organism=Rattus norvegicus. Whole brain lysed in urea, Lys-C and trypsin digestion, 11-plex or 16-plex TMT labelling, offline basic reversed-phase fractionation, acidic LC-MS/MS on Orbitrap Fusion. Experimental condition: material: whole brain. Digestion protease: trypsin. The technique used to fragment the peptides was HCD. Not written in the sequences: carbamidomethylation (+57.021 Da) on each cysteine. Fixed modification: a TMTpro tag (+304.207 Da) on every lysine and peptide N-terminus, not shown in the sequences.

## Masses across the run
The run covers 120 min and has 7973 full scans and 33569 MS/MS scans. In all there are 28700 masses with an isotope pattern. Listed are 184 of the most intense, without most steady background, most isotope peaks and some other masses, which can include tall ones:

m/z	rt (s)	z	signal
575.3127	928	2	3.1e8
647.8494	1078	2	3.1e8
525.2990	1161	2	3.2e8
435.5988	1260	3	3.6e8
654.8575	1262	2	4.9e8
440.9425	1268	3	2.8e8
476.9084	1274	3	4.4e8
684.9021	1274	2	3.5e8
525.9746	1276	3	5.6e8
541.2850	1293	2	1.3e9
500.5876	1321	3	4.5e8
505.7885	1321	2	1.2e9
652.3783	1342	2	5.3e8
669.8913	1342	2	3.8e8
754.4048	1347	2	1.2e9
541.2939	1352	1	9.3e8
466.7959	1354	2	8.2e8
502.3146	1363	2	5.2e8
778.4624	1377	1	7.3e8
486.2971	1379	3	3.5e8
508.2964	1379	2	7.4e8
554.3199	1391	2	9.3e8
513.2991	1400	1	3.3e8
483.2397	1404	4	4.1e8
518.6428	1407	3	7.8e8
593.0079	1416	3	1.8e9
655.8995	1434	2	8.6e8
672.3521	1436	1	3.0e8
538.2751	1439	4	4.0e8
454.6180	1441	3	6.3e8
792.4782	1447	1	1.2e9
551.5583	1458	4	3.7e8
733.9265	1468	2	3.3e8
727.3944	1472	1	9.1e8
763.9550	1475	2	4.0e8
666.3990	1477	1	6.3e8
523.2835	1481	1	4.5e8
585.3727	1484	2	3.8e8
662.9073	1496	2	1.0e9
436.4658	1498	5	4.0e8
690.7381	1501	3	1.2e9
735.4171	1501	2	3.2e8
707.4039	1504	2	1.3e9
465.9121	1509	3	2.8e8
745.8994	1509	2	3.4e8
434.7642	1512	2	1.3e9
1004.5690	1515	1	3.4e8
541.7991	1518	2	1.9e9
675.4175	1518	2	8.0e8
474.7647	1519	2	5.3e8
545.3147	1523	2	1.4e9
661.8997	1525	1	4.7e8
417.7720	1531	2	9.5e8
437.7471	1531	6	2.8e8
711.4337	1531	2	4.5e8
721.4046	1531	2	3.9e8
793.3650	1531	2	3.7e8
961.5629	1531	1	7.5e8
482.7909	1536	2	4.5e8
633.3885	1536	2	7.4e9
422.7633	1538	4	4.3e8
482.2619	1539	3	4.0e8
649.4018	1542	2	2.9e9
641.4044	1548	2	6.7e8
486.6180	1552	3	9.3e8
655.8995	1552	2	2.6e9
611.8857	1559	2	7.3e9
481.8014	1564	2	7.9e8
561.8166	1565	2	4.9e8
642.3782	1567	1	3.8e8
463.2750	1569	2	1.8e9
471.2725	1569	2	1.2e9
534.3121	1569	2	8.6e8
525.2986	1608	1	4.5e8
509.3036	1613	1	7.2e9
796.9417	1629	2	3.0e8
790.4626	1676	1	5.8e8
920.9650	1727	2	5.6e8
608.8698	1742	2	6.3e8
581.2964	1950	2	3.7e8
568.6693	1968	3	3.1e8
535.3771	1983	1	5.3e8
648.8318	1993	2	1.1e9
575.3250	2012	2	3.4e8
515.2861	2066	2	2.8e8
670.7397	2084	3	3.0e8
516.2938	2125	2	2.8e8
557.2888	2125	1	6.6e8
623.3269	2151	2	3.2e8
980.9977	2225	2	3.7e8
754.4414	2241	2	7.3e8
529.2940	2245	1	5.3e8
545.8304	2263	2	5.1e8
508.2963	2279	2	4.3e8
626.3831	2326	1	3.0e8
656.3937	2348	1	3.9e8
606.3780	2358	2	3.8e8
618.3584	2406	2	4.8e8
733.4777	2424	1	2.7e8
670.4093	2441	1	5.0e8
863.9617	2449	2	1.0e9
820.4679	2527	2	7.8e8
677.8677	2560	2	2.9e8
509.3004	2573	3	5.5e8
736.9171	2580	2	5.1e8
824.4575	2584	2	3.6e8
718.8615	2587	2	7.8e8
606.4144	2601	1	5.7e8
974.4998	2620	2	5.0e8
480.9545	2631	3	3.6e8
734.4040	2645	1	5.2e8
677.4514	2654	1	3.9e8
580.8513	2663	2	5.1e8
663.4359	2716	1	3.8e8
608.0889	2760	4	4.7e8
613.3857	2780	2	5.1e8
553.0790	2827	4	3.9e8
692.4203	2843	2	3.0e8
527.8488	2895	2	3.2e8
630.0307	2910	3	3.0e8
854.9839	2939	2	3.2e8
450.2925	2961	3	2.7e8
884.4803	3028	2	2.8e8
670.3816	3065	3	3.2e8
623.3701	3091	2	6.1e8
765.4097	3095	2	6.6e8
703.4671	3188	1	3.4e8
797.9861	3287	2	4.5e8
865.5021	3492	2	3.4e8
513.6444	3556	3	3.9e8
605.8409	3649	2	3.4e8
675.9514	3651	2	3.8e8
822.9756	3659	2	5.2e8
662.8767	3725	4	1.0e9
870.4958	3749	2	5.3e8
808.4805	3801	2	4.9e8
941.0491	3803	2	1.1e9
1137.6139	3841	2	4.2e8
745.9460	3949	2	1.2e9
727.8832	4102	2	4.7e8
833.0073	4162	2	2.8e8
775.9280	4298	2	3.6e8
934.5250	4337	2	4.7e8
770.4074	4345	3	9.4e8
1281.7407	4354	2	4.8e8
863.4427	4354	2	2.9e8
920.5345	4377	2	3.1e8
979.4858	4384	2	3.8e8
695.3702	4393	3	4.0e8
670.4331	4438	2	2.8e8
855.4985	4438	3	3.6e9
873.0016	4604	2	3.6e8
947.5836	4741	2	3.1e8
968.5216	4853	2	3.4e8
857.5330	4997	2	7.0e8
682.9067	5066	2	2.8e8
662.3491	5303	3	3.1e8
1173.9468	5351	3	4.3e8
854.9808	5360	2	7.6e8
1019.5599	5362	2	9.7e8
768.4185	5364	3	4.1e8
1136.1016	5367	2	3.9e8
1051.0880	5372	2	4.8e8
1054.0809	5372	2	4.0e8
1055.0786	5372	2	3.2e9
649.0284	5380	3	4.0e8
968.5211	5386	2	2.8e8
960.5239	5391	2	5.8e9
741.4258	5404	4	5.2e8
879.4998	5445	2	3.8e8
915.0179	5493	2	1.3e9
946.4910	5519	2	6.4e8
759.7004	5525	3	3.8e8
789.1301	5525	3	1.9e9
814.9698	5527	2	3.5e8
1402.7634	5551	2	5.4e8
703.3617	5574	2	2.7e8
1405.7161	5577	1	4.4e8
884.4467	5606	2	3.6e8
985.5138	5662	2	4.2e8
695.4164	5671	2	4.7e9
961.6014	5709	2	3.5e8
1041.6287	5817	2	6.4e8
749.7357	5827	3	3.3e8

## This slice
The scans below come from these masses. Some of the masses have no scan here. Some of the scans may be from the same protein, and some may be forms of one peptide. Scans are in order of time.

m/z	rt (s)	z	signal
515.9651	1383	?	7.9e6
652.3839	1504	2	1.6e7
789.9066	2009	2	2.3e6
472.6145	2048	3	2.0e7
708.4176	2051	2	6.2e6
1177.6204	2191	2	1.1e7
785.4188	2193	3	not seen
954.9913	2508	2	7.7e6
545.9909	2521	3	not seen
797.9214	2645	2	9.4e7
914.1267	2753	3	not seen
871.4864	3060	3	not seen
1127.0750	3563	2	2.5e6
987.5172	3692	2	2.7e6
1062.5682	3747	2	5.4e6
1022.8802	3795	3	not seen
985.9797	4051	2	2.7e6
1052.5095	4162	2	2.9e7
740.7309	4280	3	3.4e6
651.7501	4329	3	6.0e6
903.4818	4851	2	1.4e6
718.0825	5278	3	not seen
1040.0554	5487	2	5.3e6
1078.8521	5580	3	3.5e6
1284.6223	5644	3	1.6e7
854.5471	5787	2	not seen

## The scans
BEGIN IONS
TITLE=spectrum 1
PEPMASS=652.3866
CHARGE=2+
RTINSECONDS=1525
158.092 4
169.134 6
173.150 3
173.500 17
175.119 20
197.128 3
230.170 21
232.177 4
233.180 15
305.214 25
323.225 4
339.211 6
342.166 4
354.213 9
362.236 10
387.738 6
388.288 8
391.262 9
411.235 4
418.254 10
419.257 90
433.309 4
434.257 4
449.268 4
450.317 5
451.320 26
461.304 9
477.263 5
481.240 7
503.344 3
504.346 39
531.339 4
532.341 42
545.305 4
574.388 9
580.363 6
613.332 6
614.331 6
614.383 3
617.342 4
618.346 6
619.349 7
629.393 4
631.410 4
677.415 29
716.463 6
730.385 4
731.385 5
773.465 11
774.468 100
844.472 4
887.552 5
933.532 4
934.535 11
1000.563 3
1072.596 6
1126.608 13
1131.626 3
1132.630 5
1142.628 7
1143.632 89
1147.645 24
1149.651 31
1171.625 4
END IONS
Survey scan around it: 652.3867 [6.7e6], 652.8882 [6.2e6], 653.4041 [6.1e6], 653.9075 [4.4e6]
Annotation:
  158.092 y1-NH3+
  175.119 y1+
  305.214 whole tag
  354.213 y3-NH3+
  362.236 b1+
  411.235 y4-NH3+
  433.309 a2+
  461.304 b2+
  574.388 b3+
  631.410 b4+
  730.385 y8+
  933.532 b8+
Likeliest peptide: GVIGTSGGPVR (prob. 0.90)

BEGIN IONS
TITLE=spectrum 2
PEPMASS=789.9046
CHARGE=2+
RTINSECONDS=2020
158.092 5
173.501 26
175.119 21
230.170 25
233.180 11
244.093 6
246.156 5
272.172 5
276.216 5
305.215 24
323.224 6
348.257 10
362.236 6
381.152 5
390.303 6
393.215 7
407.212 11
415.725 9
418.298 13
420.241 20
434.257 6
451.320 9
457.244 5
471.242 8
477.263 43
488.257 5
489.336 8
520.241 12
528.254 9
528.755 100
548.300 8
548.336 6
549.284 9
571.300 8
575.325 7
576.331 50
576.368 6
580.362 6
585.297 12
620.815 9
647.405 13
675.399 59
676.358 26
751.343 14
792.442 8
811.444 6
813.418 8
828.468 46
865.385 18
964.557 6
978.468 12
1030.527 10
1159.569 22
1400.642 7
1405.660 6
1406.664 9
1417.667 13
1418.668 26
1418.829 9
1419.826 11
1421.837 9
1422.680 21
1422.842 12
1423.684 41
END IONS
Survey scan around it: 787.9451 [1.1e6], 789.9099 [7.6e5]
Annotation:
  158.092 y1-NH3+
  175.119 y1+
  246.156 y2+
  305.215 whole tag
  420.241 b1+
  488.257 y4+
  549.284 b2+
  751.343 b4+
  811.444 y7-NH3+
  828.468 y7+
  865.385 b5+
  978.468 b6+
  1030.527 y9+
  1159.569 y10+
Likeliest peptide: DESDNLLNQAR (prob. 0.99)

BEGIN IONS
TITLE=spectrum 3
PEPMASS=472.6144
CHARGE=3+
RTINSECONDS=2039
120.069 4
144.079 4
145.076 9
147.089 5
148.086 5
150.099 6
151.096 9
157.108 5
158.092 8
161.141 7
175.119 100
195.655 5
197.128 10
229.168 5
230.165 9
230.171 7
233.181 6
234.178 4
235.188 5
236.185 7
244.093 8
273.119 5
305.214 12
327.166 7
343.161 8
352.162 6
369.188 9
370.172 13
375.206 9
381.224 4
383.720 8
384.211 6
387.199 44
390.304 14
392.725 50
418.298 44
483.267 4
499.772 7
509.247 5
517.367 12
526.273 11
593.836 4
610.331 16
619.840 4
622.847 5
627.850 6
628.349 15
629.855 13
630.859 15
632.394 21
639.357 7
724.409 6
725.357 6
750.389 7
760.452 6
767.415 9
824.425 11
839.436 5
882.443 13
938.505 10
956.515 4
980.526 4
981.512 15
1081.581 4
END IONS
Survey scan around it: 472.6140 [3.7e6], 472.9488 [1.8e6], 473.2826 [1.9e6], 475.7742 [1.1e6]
Annotation:
  157.108 y1-H2O+
  158.092 y1-NH3+
  175.119 y1+
  244.093 int. DQ
  273.119 y2-NH3+
  305.214 whole tag
  343.161 int. VDQ
  369.188 y3-H2O+
  370.172 y3-NH3+
  383.720 y6-H2O++
  384.211 y6-NH3++
  387.199 y3+
  390.304 a1+
  392.725 y6++
  418.298 b1+
  499.772 y8++
  517.367 b2+
  526.273 y4-NH3+
  632.394 b3+
  639.357 y5-NH3+
  760.452 b4+
  767.415 y6-NH3+
  882.443 y7-NH3+
  980.526 y8-H2O+
  981.512 y8-NH3+
Likeliest peptide: IVDQIRPDR (prob. 0.99)

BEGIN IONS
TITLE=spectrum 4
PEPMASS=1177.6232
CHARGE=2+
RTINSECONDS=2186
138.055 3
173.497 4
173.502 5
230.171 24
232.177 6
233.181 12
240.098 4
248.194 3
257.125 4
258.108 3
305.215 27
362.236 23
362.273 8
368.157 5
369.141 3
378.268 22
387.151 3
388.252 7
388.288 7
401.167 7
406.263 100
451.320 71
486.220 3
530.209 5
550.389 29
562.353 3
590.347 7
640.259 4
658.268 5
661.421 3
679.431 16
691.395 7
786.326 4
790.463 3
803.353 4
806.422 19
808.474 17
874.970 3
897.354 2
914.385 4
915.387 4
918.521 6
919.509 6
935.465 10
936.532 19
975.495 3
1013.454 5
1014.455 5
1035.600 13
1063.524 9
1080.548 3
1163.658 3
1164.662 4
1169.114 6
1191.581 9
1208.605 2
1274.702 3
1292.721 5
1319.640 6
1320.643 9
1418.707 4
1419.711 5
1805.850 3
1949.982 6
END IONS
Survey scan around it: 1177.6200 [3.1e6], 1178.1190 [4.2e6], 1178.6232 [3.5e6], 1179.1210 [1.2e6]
Annotation:
  240.098 int. EQ-H2O
  257.125 int. QQ
  258.108 int. EQ
  305.215 whole tag
  369.141 int. QEE-H2O
  378.268 a1+
  387.151 int. QEE
  401.167 int. PSTD
  406.263 b1+
  451.320 y1+
  486.220 int. VQEE
  530.209 int. PSTDE
  550.389 y2+
  562.353 a3+
  590.347 b3+
  658.268 int. PSTDEQ
  661.421 y3-H2O+
  679.431 y3+
  691.395 b4+
  790.463 y4-H2O+
  806.422 b5+
  808.474 y4+
  918.521 y5-H2O+
  919.509 y5-NH3+
  935.465 b6+
  936.532 y5+
  1035.600 y6+
  1063.524 b7+
  1163.658 y7+
  1164.662 y7+ 13C
  1169.114 p-NH3++
  1191.581 b8+
  1274.702 y8-NH3+
  1319.640 b9+
  1320.643 b9+ 13C
  1418.707 b10+
  1419.711 b10+ 13C
Likeliest peptide: TPSTDEQQQVQEEVK (prob. 0.99)

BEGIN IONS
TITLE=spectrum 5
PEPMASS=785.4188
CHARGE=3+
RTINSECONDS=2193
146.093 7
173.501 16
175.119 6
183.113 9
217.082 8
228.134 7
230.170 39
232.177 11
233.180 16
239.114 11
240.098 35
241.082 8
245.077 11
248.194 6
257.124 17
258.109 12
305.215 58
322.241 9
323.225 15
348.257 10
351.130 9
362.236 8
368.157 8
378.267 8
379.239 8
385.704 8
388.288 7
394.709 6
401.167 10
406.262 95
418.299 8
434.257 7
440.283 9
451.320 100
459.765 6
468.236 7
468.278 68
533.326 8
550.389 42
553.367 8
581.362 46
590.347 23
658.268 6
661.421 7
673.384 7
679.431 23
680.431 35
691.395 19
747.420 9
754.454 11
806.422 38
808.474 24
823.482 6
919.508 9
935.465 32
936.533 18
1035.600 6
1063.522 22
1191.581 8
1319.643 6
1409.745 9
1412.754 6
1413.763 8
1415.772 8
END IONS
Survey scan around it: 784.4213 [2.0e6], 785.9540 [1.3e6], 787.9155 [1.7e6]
The same neutral mass as scan 4, in a different charge state and at about the same time. Shared peaks include scan 4's b8+, b9+, y1+, y2+, y3+, y4+, y5+ and y6+.
Annotation:
  217.082 int. TD
  228.134 int. QV
  240.098 int. EQ-H2O
  245.077 int. DE
  257.124 int. QQ
  258.109 int. EQ
  305.215 whole tag
  378.267 a1+
  401.167 int. PSTD
  406.262 b1+
  451.320 y1+
  459.765 y5-H2O++
  550.389 y2+
  590.347 b3+
  658.268 int. PSTDEQ
  661.421 y3-H2O+
  673.384 b4-H2O+
  679.431 y3+
  691.395 b4+
  806.422 b5+
  808.474 y4+
  919.508 y5-NH3+
  935.465 b6+
  936.533 y5+
  1035.600 y6+
  1063.522 b7+
  1191.581 b8+
  1319.643 b9+
Likeliest peptide: TPSTDEQQQVQEEVK (prob. 0.99)

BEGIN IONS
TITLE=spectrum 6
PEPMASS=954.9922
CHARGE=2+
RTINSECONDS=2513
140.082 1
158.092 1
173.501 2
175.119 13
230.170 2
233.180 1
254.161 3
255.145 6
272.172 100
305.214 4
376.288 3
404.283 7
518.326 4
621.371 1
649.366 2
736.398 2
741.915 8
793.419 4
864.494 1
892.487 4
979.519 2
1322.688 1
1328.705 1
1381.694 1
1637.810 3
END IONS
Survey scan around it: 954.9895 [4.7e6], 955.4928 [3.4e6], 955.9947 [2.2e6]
Annotation:
  158.092 y1-NH3+
  175.119 y1+
  254.161 y2-H2O+
  255.145 y2-NH3+
  272.172 y2+
  305.214 whole tag
  376.288 a1+
  404.283 b1+
  518.326 b2+
  621.371 a3+
  649.366 b3+
  736.398 b4+
  793.419 b5+
  864.494 a6+
  892.487 b6+
  979.519 b7+
  1637.810 b14+
Likeliest peptide: VNMSGVSSSNGVVDPR (prob. 0.99)

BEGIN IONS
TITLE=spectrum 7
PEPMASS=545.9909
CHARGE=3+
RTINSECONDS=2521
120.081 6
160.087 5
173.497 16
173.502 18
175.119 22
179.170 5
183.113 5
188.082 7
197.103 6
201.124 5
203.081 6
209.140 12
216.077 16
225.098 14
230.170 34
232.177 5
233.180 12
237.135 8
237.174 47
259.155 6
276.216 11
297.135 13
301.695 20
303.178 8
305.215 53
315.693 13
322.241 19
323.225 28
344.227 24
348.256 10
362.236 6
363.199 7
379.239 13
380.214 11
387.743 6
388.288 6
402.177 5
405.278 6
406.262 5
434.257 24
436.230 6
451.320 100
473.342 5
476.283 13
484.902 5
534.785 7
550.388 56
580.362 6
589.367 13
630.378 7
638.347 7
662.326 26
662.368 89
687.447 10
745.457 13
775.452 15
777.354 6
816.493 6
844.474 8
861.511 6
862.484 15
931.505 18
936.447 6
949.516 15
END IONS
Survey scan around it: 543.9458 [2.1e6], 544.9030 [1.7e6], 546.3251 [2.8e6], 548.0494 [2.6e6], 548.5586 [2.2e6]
Annotation:
  305.215 whole tag
  344.227 y3++
  387.743 y4++
  406.262 a1+
  434.257 b1+
  451.320 y1+
  534.785 b7-H2O++
  550.388 y2+
  662.368 b3+
  687.447 y3+
  775.452 b4+
  844.474 b5-H2O+
  861.511 y5+
  862.484 b5+
  931.505 b6-H2O+
  949.516 b6+
Likeliest peptide: EIDISSHVK (prob. 0.99)

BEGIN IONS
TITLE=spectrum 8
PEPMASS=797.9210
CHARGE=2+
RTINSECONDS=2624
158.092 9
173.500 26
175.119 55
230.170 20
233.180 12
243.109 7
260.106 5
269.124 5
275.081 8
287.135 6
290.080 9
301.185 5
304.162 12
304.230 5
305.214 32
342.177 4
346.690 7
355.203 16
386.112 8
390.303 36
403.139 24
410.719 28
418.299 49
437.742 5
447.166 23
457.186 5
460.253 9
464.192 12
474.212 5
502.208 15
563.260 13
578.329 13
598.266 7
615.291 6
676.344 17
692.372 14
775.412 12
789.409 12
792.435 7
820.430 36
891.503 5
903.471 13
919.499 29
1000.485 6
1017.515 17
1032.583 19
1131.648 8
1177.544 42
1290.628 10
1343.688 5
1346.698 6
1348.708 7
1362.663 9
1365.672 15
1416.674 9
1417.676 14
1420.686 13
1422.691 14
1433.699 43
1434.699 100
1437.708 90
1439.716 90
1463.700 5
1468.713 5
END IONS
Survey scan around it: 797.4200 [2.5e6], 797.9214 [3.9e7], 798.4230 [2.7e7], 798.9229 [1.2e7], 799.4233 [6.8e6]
Annotation:
  158.092 y1-NH3+
  175.119 y1+
  287.135 y2-NH3+
  304.162 y2+
  305.214 whole tag
  342.177 int. NQV
  390.303 a1+
  403.139 int. CNQ
  418.299 b1+
  447.166 y3-NH3+
  464.192 y3+
  502.208 int. CNQV
  563.260 y4+
  578.329 b2+
  676.344 y5+
  692.372 b3+
  775.412 y6+
  789.409 p-NH3++
  792.435 a4+
  820.430 b4+
  891.503 a5+
  903.471 y7+
  919.499 b5+
  1000.485 y8-NH3+
  1017.515 y8+
  1032.583 b6+
  1131.648 b7+
  1177.544 y9+
Likeliest peptide: ICNQVLVCER (prob. 0.99)

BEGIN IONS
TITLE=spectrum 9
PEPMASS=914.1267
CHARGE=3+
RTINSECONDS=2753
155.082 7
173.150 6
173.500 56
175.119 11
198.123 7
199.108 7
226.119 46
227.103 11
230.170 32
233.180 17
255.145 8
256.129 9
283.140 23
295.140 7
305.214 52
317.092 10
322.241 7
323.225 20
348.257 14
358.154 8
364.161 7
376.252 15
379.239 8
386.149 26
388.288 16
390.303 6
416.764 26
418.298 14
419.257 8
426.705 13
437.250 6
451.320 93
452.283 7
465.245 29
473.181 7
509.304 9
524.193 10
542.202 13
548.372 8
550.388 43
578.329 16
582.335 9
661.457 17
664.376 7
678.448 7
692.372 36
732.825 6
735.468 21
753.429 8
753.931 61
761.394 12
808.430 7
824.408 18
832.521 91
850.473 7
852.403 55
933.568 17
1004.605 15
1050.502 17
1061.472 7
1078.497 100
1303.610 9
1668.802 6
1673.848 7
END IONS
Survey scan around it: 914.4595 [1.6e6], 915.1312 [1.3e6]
Annotation:
  155.082 int. PG
  198.123 int. PQ-CO
  199.108 int. TP
  226.119 int. PQ
  227.103 int. PE
  256.129 int. TPG
  283.140 int. PGQ
  305.214 whole tag
  386.149 int. PQC
  416.764 y5++
  437.250 a1+
  451.320 y1+
  465.245 b1+
  473.181 int. PQCS
  550.388 y2+
  578.329 b2+
  664.376 a3+
  678.448 y3+
  692.372 b3+
  735.468 y4+
  824.408 a4+
  832.521 y5+
  852.403 b4+
  933.568 y6+
  1004.605 y7+
  1050.502 a6+
  1061.472 b6-NH3+
  1078.497 b6+
  1303.610 b8+
Likeliest peptide: CLNCPEPQCSSVATPGQVK (prob. 0.99)

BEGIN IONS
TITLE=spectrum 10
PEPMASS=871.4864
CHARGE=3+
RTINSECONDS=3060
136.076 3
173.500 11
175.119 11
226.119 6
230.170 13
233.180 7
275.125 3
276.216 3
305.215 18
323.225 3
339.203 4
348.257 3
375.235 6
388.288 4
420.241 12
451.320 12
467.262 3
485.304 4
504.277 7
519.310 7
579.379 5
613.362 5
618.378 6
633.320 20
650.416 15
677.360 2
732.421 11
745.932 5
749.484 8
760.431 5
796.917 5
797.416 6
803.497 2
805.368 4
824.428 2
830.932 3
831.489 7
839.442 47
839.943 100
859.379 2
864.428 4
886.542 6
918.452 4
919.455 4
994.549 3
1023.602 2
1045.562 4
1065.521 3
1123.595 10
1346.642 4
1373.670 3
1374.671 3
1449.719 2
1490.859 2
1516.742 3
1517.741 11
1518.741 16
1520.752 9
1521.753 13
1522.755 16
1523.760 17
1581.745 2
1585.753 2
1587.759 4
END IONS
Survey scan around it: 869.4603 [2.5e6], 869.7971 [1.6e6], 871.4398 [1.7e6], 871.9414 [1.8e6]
Annotation:
  136.076 imm(Y)
  305.215 whole tag
  420.241 b1+
  451.320 y1+
  519.310 b2+
  579.379 y2+
  618.378 b3+
  650.416 y3+
  732.421 b4+
  749.484 y4+
  803.497 a5+
  831.489 b5+
  886.542 y5+
  994.549 b6+
  1023.602 y6+
  1123.595 b7+
Likeliest peptide: DVVNVYEPQLQHHVAQK (prob. 0.99)

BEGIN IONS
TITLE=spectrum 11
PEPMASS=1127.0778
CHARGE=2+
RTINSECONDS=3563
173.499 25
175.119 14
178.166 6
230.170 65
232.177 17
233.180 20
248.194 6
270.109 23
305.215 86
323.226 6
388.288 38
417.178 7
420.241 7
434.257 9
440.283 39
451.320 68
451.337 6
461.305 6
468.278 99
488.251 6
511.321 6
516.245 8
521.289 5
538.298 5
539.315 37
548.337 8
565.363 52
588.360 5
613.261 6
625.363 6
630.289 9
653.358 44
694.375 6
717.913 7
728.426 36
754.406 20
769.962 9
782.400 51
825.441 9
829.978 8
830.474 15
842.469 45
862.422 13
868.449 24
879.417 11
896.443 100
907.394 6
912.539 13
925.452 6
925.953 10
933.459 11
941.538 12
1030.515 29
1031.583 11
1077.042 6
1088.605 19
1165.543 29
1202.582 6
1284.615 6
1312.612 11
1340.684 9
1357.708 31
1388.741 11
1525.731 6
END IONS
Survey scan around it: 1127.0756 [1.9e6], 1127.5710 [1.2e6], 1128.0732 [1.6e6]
Annotation:
  270.109 int. PGD
  305.215 whole tag
  417.178 int. PGDF
  440.283 a1+
  451.320 y1+
  468.278 b1+
  511.321 a2+
  516.245 int. PGDFV
  539.315 b2+
  548.337 y2-NH3+
  565.363 y2+
  625.363 a3+
  630.289 int. PGDFVN
  653.358 b3+
  728.426 y3+
  754.406 a4+
  782.400 b4+
  825.441 y4-NH3+
  842.469 y4+
  868.449 a5+
  879.417 b5-NH3+
  896.443 b5+
  941.538 y5+
  1088.605 y6+
  1165.543 b8+
  1284.615 a9+
  1312.612 b9+
  1340.684 y9-NH3+
  1357.708 y9+
  1525.731 b11+
Likeliest peptide: YANENPGDFVNYNK (prob. 0.99)

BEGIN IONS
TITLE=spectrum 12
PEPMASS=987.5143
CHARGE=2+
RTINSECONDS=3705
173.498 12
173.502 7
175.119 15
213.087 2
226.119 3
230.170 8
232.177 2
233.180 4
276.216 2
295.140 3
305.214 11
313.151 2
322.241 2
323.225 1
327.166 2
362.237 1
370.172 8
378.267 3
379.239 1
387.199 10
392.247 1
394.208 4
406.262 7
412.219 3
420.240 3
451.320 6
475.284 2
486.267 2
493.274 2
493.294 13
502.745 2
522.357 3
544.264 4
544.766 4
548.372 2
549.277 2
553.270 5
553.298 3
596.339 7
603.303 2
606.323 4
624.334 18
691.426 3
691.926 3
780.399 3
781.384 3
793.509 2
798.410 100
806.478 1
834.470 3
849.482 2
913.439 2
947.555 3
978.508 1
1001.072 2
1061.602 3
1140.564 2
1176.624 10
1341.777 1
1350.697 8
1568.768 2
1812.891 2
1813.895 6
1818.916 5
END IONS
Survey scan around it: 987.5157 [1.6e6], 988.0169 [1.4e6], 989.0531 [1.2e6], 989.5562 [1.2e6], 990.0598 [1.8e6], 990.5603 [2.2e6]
Annotation:
  175.119 y1+
  213.087 int. DP
  226.119 int. PQ
  295.140 int. PQS-H2O
  305.214 whole tag
  313.151 int. PQS
  370.172 y3-NH3+
  378.267 a1+
  387.199 y3+
  406.262 b1+
  412.219 int. PQSV
  475.284 b2-H2O+
  486.267 y4+
  493.294 b2+
  553.298 int. PLLND
  596.339 a3+
  606.323 b3-H2O+
  624.334 b3+
  780.399 y7-H2O+
  781.384 y7-NH3+
  798.410 y7+
  806.478 a5+
  834.470 b5+
  913.439 y8+
  947.555 b6+
  978.508 p-H2O++
  1061.602 b7+
  1140.564 y10+
  1176.624 b8+
  1350.697 y12+
  1568.768 y14+
Likeliest peptide: TSMPLLNDPQSVPDR (prob. 0.99)

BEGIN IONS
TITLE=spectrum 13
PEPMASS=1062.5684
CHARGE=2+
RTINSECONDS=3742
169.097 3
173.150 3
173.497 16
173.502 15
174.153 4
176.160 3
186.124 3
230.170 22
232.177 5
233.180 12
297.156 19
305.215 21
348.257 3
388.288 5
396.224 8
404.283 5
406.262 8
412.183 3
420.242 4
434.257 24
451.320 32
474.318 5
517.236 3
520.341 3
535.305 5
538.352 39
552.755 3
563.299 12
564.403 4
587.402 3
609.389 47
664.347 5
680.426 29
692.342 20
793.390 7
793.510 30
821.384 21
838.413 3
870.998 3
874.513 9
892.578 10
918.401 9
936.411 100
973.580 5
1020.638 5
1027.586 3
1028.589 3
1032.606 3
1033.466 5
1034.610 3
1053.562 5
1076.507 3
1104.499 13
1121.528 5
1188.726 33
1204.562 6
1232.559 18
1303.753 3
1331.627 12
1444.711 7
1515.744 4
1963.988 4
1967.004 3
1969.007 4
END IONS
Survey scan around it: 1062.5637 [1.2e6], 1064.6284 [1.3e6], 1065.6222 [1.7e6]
Annotation:
  169.097 int. PA
  297.156 int. PAQ
  305.215 whole tag
  396.224 int. PAQV
  406.262 a1+
  412.183 int. DPAQ
  434.257 b1+
  451.320 y1+
  520.341 y2-H2O+
  535.305 a2+
  538.352 y2+
  563.299 b2+
  609.389 y3+
  664.347 a3+
  680.426 y4+
  692.342 b3+
  793.390 a4+
  793.510 y5+
  821.384 b4+
  892.578 y6+
  918.401 b5-H2O+
  936.411 b5+
  1020.638 y7+
  1033.466 b6+
  1053.562 p-H2O++
  1076.507 a7+
  1104.499 b7+
  1188.726 y9+
  1204.562 a8+
  1232.559 b8+
  1303.753 y10+
  1331.627 b9+
  1444.711 b10+
  1515.744 b11+
Likeliest peptide: EEEEDPAQVLAASK (prob. 0.99)

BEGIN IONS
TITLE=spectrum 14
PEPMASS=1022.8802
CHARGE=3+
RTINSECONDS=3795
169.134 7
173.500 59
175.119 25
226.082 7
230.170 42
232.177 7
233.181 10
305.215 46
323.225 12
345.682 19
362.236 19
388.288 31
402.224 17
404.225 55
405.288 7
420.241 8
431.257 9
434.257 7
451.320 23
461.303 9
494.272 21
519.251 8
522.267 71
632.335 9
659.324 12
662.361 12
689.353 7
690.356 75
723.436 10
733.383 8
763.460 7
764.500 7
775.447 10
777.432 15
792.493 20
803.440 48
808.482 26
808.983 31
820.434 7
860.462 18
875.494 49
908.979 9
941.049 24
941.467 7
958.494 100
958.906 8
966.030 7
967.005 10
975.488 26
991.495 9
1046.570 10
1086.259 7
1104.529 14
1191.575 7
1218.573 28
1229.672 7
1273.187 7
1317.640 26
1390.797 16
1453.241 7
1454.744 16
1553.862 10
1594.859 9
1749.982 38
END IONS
Annotation:
  175.119 y1+
  305.215 whole tag
  362.236 b1+
  404.225 y3+
  494.272 a2+
  519.251 y4+
  522.267 b2+
  632.335 y5+
  662.361 a4+
  690.356 b4+
  733.383 y6+
  775.447 a5+
  777.432 y10++
  792.493 int. PVYK
  803.440 b5+
  860.462 b6+
  875.494 y12++
  941.467 y8-NH3+
  958.494 y8+
  975.488 b7+
  1046.570 y15++
  1104.529 b8+
  1218.573 b9+
  1273.187 y20++
  1317.640 b10+
  1390.797 y9+
  1553.862 y10+
  1749.982 y12+
Likeliest peptide: GCPALGDENVPVYKPQTLDTQR (prob. 0.99)

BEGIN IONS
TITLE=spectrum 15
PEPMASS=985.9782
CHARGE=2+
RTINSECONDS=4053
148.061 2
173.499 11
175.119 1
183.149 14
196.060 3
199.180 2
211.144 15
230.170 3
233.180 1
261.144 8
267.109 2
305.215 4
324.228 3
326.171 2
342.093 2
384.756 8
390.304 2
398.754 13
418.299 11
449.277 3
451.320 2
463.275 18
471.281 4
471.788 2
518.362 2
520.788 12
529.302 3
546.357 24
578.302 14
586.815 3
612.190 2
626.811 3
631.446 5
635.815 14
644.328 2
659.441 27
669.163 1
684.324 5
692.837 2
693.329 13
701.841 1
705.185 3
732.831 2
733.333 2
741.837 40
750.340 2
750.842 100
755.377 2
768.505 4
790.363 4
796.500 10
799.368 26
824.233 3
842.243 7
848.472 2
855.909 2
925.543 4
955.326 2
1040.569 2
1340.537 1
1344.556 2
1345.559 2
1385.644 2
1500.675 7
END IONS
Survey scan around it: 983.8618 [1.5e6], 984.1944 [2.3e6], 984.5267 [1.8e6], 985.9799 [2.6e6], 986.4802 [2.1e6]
Annotation:
  148.061 y1+
  183.149 int. PL-CO
  211.144 int. PL
  261.144 y2+
  267.109 int. HE
  305.215 whole tag
  324.228 int. PLI
  326.171 int. DPL
  390.304 a1+
  418.299 b1+
  471.281 y4+
  518.362 a2+
  546.357 b2+
  578.302 b7++
  626.811 b8-H2O++
  631.446 a3+
  635.815 b8++
  659.441 b3+
  684.324 b9-H2O++
  693.329 b9++
  741.837 b10-H2O++
  750.842 b10++
  768.505 a4+
  790.363 b11-H2O++
  796.500 b4+
  799.368 b11++
  855.909 b12++
  925.543 b5+
  1040.569 b6+
  1385.644 b9+
  1500.675 b10+
Likeliest peptide: LQLHEDDDDDPLIE (prob. 0.99)

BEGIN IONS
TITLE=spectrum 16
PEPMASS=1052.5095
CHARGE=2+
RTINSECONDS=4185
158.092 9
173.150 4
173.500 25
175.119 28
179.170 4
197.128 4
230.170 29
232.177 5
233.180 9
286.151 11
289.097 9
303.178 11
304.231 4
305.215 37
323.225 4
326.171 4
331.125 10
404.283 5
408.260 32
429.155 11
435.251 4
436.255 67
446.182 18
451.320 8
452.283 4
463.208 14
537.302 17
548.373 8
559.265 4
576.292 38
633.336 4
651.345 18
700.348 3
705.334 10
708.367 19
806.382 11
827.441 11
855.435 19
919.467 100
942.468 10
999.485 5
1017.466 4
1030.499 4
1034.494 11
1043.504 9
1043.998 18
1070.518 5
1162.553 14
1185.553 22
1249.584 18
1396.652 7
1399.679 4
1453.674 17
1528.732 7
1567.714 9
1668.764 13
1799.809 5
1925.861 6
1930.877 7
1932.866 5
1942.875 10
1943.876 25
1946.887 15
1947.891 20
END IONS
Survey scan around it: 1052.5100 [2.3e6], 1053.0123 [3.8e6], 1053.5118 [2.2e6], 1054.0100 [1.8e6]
Annotation:
  158.092 y1-NH3+
  175.119 y1+
  286.151 y2-NH3+
  289.097 int. CQ
  303.178 y2+
  305.215 whole tag
  331.125 int. SGAD
  408.260 a1+
  436.255 b1+
  446.182 y3-NH3+
  463.208 y3+
  537.302 b2+
  559.265 y4-NH3+
  576.292 y4+
  633.336 b3-H2O+
  651.345 b3+
  705.334 y5+
  708.367 b4+
  806.382 y6+
  827.441 a5+
  855.435 b5+
  919.467 y7+
  942.468 b6+
  999.485 b7+
  1017.466 y8-NH3+
  1034.494 y8+
  1043.504 p-H2O++
  1043.998 p-NH3++
  1070.518 b8+
  1162.553 y10+
  1185.553 b9+
  1249.584 y11+
  1396.652 y12+
  1399.679 b11+
  1453.674 y13+
  1528.732 b12+
  1567.714 y14+
  1668.764 y15+
Likeliest peptide: MTNGFSGADLTEICQR (prob. 0.99)

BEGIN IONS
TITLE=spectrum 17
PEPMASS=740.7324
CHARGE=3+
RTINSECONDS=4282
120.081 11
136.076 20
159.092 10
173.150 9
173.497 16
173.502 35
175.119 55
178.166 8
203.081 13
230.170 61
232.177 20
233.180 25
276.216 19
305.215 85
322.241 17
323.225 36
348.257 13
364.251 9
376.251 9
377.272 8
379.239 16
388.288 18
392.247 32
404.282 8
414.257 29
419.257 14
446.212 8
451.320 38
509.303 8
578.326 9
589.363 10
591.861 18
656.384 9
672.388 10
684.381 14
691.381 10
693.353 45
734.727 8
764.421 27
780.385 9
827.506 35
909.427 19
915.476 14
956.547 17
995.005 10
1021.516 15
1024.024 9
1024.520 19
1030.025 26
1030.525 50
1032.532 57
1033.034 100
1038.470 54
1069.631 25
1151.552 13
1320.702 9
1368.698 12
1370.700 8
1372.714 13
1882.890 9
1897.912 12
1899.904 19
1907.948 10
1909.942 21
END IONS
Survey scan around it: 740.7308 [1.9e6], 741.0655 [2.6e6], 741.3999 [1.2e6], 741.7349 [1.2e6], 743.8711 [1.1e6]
Annotation:
  136.076 imm(Y)
  159.092 imm(W)
  175.119 y1+
  305.215 whole tag
  364.251 a1+
  392.247 b1+
  414.257 y4++
  578.326 b2+
  591.861 y7++
  656.384 y8++
  693.353 b3+
  734.727 p-H2O+++
  764.421 y10++
  780.385 b4+
  827.506 y4+
  909.427 b5+
  956.547 y5+
  1038.470 b6+
  1069.631 y6+
  1151.552 b7+
Likeliest peptide: SWDSEEILEGYKR (prob. 0.99)

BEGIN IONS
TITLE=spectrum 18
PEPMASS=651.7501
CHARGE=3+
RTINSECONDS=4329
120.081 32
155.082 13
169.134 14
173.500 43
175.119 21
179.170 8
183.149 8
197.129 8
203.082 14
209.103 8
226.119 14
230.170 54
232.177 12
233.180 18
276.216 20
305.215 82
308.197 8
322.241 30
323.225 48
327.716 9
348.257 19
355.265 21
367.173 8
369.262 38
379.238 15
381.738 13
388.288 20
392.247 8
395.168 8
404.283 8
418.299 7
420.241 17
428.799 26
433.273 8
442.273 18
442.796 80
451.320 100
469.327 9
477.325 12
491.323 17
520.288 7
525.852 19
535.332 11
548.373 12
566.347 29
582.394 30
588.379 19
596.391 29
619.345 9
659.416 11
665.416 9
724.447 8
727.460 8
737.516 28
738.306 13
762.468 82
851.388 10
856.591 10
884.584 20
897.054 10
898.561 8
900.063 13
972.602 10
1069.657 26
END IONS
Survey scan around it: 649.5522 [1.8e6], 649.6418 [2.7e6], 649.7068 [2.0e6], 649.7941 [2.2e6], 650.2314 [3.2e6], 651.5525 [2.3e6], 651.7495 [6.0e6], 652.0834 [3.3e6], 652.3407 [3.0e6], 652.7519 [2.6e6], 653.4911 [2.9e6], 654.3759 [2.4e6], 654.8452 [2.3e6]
Annotation:
  120.081 imm(F)
  305.215 whole tag
  308.197 int. PPL
  369.262 b1++
  381.738 y4++
  442.796 b2++
  451.320 y1+
  491.323 b3++
  535.332 y7++
  566.347 y2+
  596.391 b5++
  619.345 int. PPLPVD
  665.416 y3+
  737.516 b1+
  762.468 y4+
  856.591 a2+
  884.584 b2+
  972.602 y6+
  1069.657 y7+
Likeliest peptide: KFPPLPVDK (prob. 0.99)

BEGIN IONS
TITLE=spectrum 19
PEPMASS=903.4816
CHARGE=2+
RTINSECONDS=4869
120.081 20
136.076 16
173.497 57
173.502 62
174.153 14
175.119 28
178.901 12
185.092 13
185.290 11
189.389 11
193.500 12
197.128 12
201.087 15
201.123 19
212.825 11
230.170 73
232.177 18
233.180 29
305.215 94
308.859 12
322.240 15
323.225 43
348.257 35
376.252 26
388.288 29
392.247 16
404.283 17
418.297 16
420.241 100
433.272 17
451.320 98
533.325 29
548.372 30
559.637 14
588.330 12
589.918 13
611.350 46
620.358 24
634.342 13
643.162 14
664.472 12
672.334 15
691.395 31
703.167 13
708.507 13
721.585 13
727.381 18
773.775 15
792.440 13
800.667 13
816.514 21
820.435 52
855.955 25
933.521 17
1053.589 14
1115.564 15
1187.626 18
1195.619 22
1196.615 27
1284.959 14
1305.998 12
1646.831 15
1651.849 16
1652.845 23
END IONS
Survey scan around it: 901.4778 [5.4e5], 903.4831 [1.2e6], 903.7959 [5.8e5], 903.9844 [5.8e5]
Annotation:
  120.081 imm(F)
  305.215 whole tag
  392.247 a1+
  420.241 b1+
  451.320 y1+
  533.325 b2+
  611.350 y2+
  620.358 b3+
  691.395 b4+
  792.440 a5+
  820.435 b5+
  933.521 b6+
  1115.564 y6+
  1195.619 b8+
  1196.615 b8+ 13C
Likeliest peptide: DLSAELFDCK (prob. 0.99)

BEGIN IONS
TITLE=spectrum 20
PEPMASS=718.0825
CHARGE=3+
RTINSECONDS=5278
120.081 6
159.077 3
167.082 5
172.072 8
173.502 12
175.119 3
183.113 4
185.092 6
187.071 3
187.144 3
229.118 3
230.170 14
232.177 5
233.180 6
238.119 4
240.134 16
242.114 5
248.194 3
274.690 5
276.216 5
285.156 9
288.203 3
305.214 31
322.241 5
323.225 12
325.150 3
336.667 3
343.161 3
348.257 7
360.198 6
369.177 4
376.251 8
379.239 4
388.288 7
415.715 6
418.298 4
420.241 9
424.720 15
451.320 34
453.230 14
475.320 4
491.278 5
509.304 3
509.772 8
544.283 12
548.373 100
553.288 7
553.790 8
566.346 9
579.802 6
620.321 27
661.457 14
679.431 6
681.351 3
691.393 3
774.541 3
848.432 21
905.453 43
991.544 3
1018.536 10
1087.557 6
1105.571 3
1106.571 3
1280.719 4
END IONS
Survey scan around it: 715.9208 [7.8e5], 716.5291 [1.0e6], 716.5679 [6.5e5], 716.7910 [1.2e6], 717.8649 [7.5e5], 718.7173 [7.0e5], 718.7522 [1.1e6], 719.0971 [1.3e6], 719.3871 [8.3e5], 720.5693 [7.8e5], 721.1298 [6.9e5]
Annotation:
  159.077 int. SA
  187.071 int. EG
  229.118 int. EV
  274.690 y2++
  305.214 whole tag
  420.241 b1+
  451.320 y1+
  491.278 b2+
  548.373 y2+
  620.321 b3+
  661.457 y3+
  774.541 y4+
  848.432 b5+
  905.453 b6+
  1018.536 b7+
  1087.557 b8-H2O+
  1105.571 b8+
  1106.571 b8+ 13C
Likeliest peptide: DAEVEGLSATTLLPK (prob. 0.99)

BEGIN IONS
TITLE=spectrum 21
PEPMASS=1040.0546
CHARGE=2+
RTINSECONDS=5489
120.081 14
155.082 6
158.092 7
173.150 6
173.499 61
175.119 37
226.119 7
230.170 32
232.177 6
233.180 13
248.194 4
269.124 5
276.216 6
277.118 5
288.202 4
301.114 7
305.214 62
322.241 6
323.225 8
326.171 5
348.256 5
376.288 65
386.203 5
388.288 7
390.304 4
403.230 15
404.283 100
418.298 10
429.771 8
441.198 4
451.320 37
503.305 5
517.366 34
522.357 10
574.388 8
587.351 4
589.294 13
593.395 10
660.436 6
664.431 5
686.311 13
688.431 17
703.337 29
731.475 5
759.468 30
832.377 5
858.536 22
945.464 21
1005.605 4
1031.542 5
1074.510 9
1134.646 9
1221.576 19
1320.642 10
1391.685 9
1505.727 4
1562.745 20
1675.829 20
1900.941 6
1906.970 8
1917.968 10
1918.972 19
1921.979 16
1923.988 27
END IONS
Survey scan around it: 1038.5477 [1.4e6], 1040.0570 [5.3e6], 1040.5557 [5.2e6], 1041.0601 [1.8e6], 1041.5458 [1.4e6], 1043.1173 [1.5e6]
Annotation:
  120.081 imm(F)
  158.092 y1-NH3+
  175.119 y1+
  277.118 int. FE
  301.114 int. ENG
  305.214 whole tag
  376.288 a1+
  386.203 y3-NH3+
  403.230 y3+
  404.283 b1+
  517.366 b2+
  574.388 b3+
  589.294 y5+
  660.436 a4+
  686.311 y6-NH3+
  688.431 b4+
  703.337 y6+
  731.475 a5+
  759.468 b5+
  832.377 y7+
  858.536 b6+
  945.464 y8+
  1005.605 b7+
  1031.542 p-NH3++
  1074.510 y9+
  1134.646 b8+
  1221.576 y10+
  1320.642 y11+
  1391.685 y12+
  1505.727 y13+
  1562.745 y14+
  1675.829 y15+
Likeliest peptide: VLGNAVFELENGEVER (prob. 0.99)

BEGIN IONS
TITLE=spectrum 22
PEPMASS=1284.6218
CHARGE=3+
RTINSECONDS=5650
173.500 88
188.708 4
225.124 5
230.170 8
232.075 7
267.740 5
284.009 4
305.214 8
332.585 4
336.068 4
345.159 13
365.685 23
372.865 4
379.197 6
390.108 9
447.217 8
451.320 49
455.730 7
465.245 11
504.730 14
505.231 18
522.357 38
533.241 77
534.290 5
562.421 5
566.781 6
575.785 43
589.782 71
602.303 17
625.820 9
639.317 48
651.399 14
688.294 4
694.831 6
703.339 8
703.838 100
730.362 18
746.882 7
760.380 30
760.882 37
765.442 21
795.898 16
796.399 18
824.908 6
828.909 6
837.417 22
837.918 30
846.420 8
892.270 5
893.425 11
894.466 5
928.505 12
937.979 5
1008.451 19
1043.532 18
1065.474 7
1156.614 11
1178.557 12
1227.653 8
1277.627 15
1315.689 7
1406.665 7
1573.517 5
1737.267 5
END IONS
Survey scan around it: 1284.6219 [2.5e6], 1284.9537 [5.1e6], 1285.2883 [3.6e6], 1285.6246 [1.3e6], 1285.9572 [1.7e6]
Annotation:
  232.075 int. CA
  305.214 whole tag
  345.159 int. ICA
  365.685 b3++
  390.108 int. CND
  447.217 b4++
  451.320 y1+
  465.245 b1+
  504.730 b5++
  505.231 b5++ 13C
  522.357 y2+
  533.241 b6++
  589.782 b7++
  602.303 b2+
  639.317 b8++
  651.399 y3+
  694.831 b9-H2O++
  703.838 b9++
  730.362 b3+
  760.380 b10++
  760.882 b10++ 13C
  765.442 y4+
  795.898 b11++
  796.399 b11++ 13C
  837.417 b12-H2O++
  837.918 b12-H2O++ 13C
  846.420 b12++
  893.425 b4+
  928.505 y5+
  1008.451 b5+
  1043.532 y6+
  1065.474 b6+
  1156.614 y7+
  1178.557 b7+
  1227.653 y8+
  1277.627 b8+
  1406.665 b9+
Likeliest peptide: CHQYDGLVELATICALCNDSALDYNEAK (prob. 0.99)

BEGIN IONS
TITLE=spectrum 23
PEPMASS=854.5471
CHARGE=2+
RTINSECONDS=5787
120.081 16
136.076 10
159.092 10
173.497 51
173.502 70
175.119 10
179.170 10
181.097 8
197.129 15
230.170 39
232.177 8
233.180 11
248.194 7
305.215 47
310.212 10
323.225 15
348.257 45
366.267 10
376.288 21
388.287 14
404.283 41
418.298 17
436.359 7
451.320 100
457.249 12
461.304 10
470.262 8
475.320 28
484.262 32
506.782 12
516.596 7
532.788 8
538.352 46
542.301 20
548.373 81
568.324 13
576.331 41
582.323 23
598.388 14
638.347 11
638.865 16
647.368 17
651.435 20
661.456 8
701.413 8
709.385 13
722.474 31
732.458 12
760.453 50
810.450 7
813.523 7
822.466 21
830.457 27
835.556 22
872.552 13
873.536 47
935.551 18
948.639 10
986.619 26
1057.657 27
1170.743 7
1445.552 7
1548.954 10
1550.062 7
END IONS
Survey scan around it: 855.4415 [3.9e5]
Annotation:
  305.215 whole tag
  376.288 a1+
  404.283 b1+
  451.320 y1+
  461.304 b2+
  538.352 y2+
  576.331 b3+
  647.368 b4+
  651.435 y3+
  722.474 y4+
  732.458 a5+
  760.453 b5+
  835.556 y5+
  873.536 b6+
  948.639 y6+
  986.619 b7+
  1057.657 b8+
  1170.743 b9+
Likeliest peptide: VGDALLLAISK (prob. 0.99)

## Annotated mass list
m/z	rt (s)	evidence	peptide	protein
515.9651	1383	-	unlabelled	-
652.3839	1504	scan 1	GVIGTSGGPVR	Coch
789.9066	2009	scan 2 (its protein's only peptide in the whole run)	DESDNLLNQAR	Lama4 (rests on one peptide)
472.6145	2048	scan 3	IVDQIRPDR	Ddx17
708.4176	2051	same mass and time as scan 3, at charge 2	IVDQIRPDR	Ddx17
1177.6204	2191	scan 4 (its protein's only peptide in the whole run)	TPSTDEQQQVQEEVK	C9h2orf88 (rests on one peptide)
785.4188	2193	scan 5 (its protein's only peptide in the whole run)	TPSTDEQQQVQEEVK	C9h2orf88 (rests on one peptide)
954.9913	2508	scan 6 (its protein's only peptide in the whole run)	VNMSGVSSSNGVVDPR	Ube2v1l1 (rests on one peptide)
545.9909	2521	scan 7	EIDISSHVK	a variant or close relative of Rps6ka1
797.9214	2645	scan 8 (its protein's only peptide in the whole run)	ICNQVLVCER	Sucla2 (rests on one peptide)
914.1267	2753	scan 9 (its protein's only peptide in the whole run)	CLNCPEPQCSSVATPGQVK	Rnf14 (rests on one peptide)
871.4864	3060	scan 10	DVVNVYEPQLQHHVAQK	Uap1
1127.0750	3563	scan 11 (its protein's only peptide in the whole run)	YANENPGDFVNYNK	Plcl2 (rests on one peptide)
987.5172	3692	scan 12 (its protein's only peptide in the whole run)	TSMPLLNDPQSVPDR	Dgki (rests on one peptide)
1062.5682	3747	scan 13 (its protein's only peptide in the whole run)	EEEEDPAQVLAASK	Mindy2 (rests on one peptide)
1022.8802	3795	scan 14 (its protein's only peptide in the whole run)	GCPALGDENVPVYKPQTLDTQR	Chdh (rests on one peptide)
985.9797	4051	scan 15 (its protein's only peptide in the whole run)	LQLHEDDDDDPLIE	Enpp4 (rests on one peptide)
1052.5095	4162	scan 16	MTNGFSGADLTEICQR	Vcp
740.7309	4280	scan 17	SWDSEEILEGYKR	Nars1
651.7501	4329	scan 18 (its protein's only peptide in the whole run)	KFPPLPVDK	protein-tyrosine-phosphatase (A6HQ92) (rests on one peptide)
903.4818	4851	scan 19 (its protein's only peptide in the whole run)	DLSAELFDCK	Flrt3 (rests on one peptide)
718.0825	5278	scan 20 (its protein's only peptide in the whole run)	DAEVEGLSATTLLPK	Rabac1 (rests on one peptide)
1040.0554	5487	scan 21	VLGNAVFELENGEVER	Pja2
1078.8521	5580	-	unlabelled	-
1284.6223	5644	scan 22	CHQYDGLVELATICALCNDSALDYNEAK	Atp2a2
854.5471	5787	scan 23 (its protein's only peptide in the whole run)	VGDALLLAISK	Trpc7 (rests on one peptide)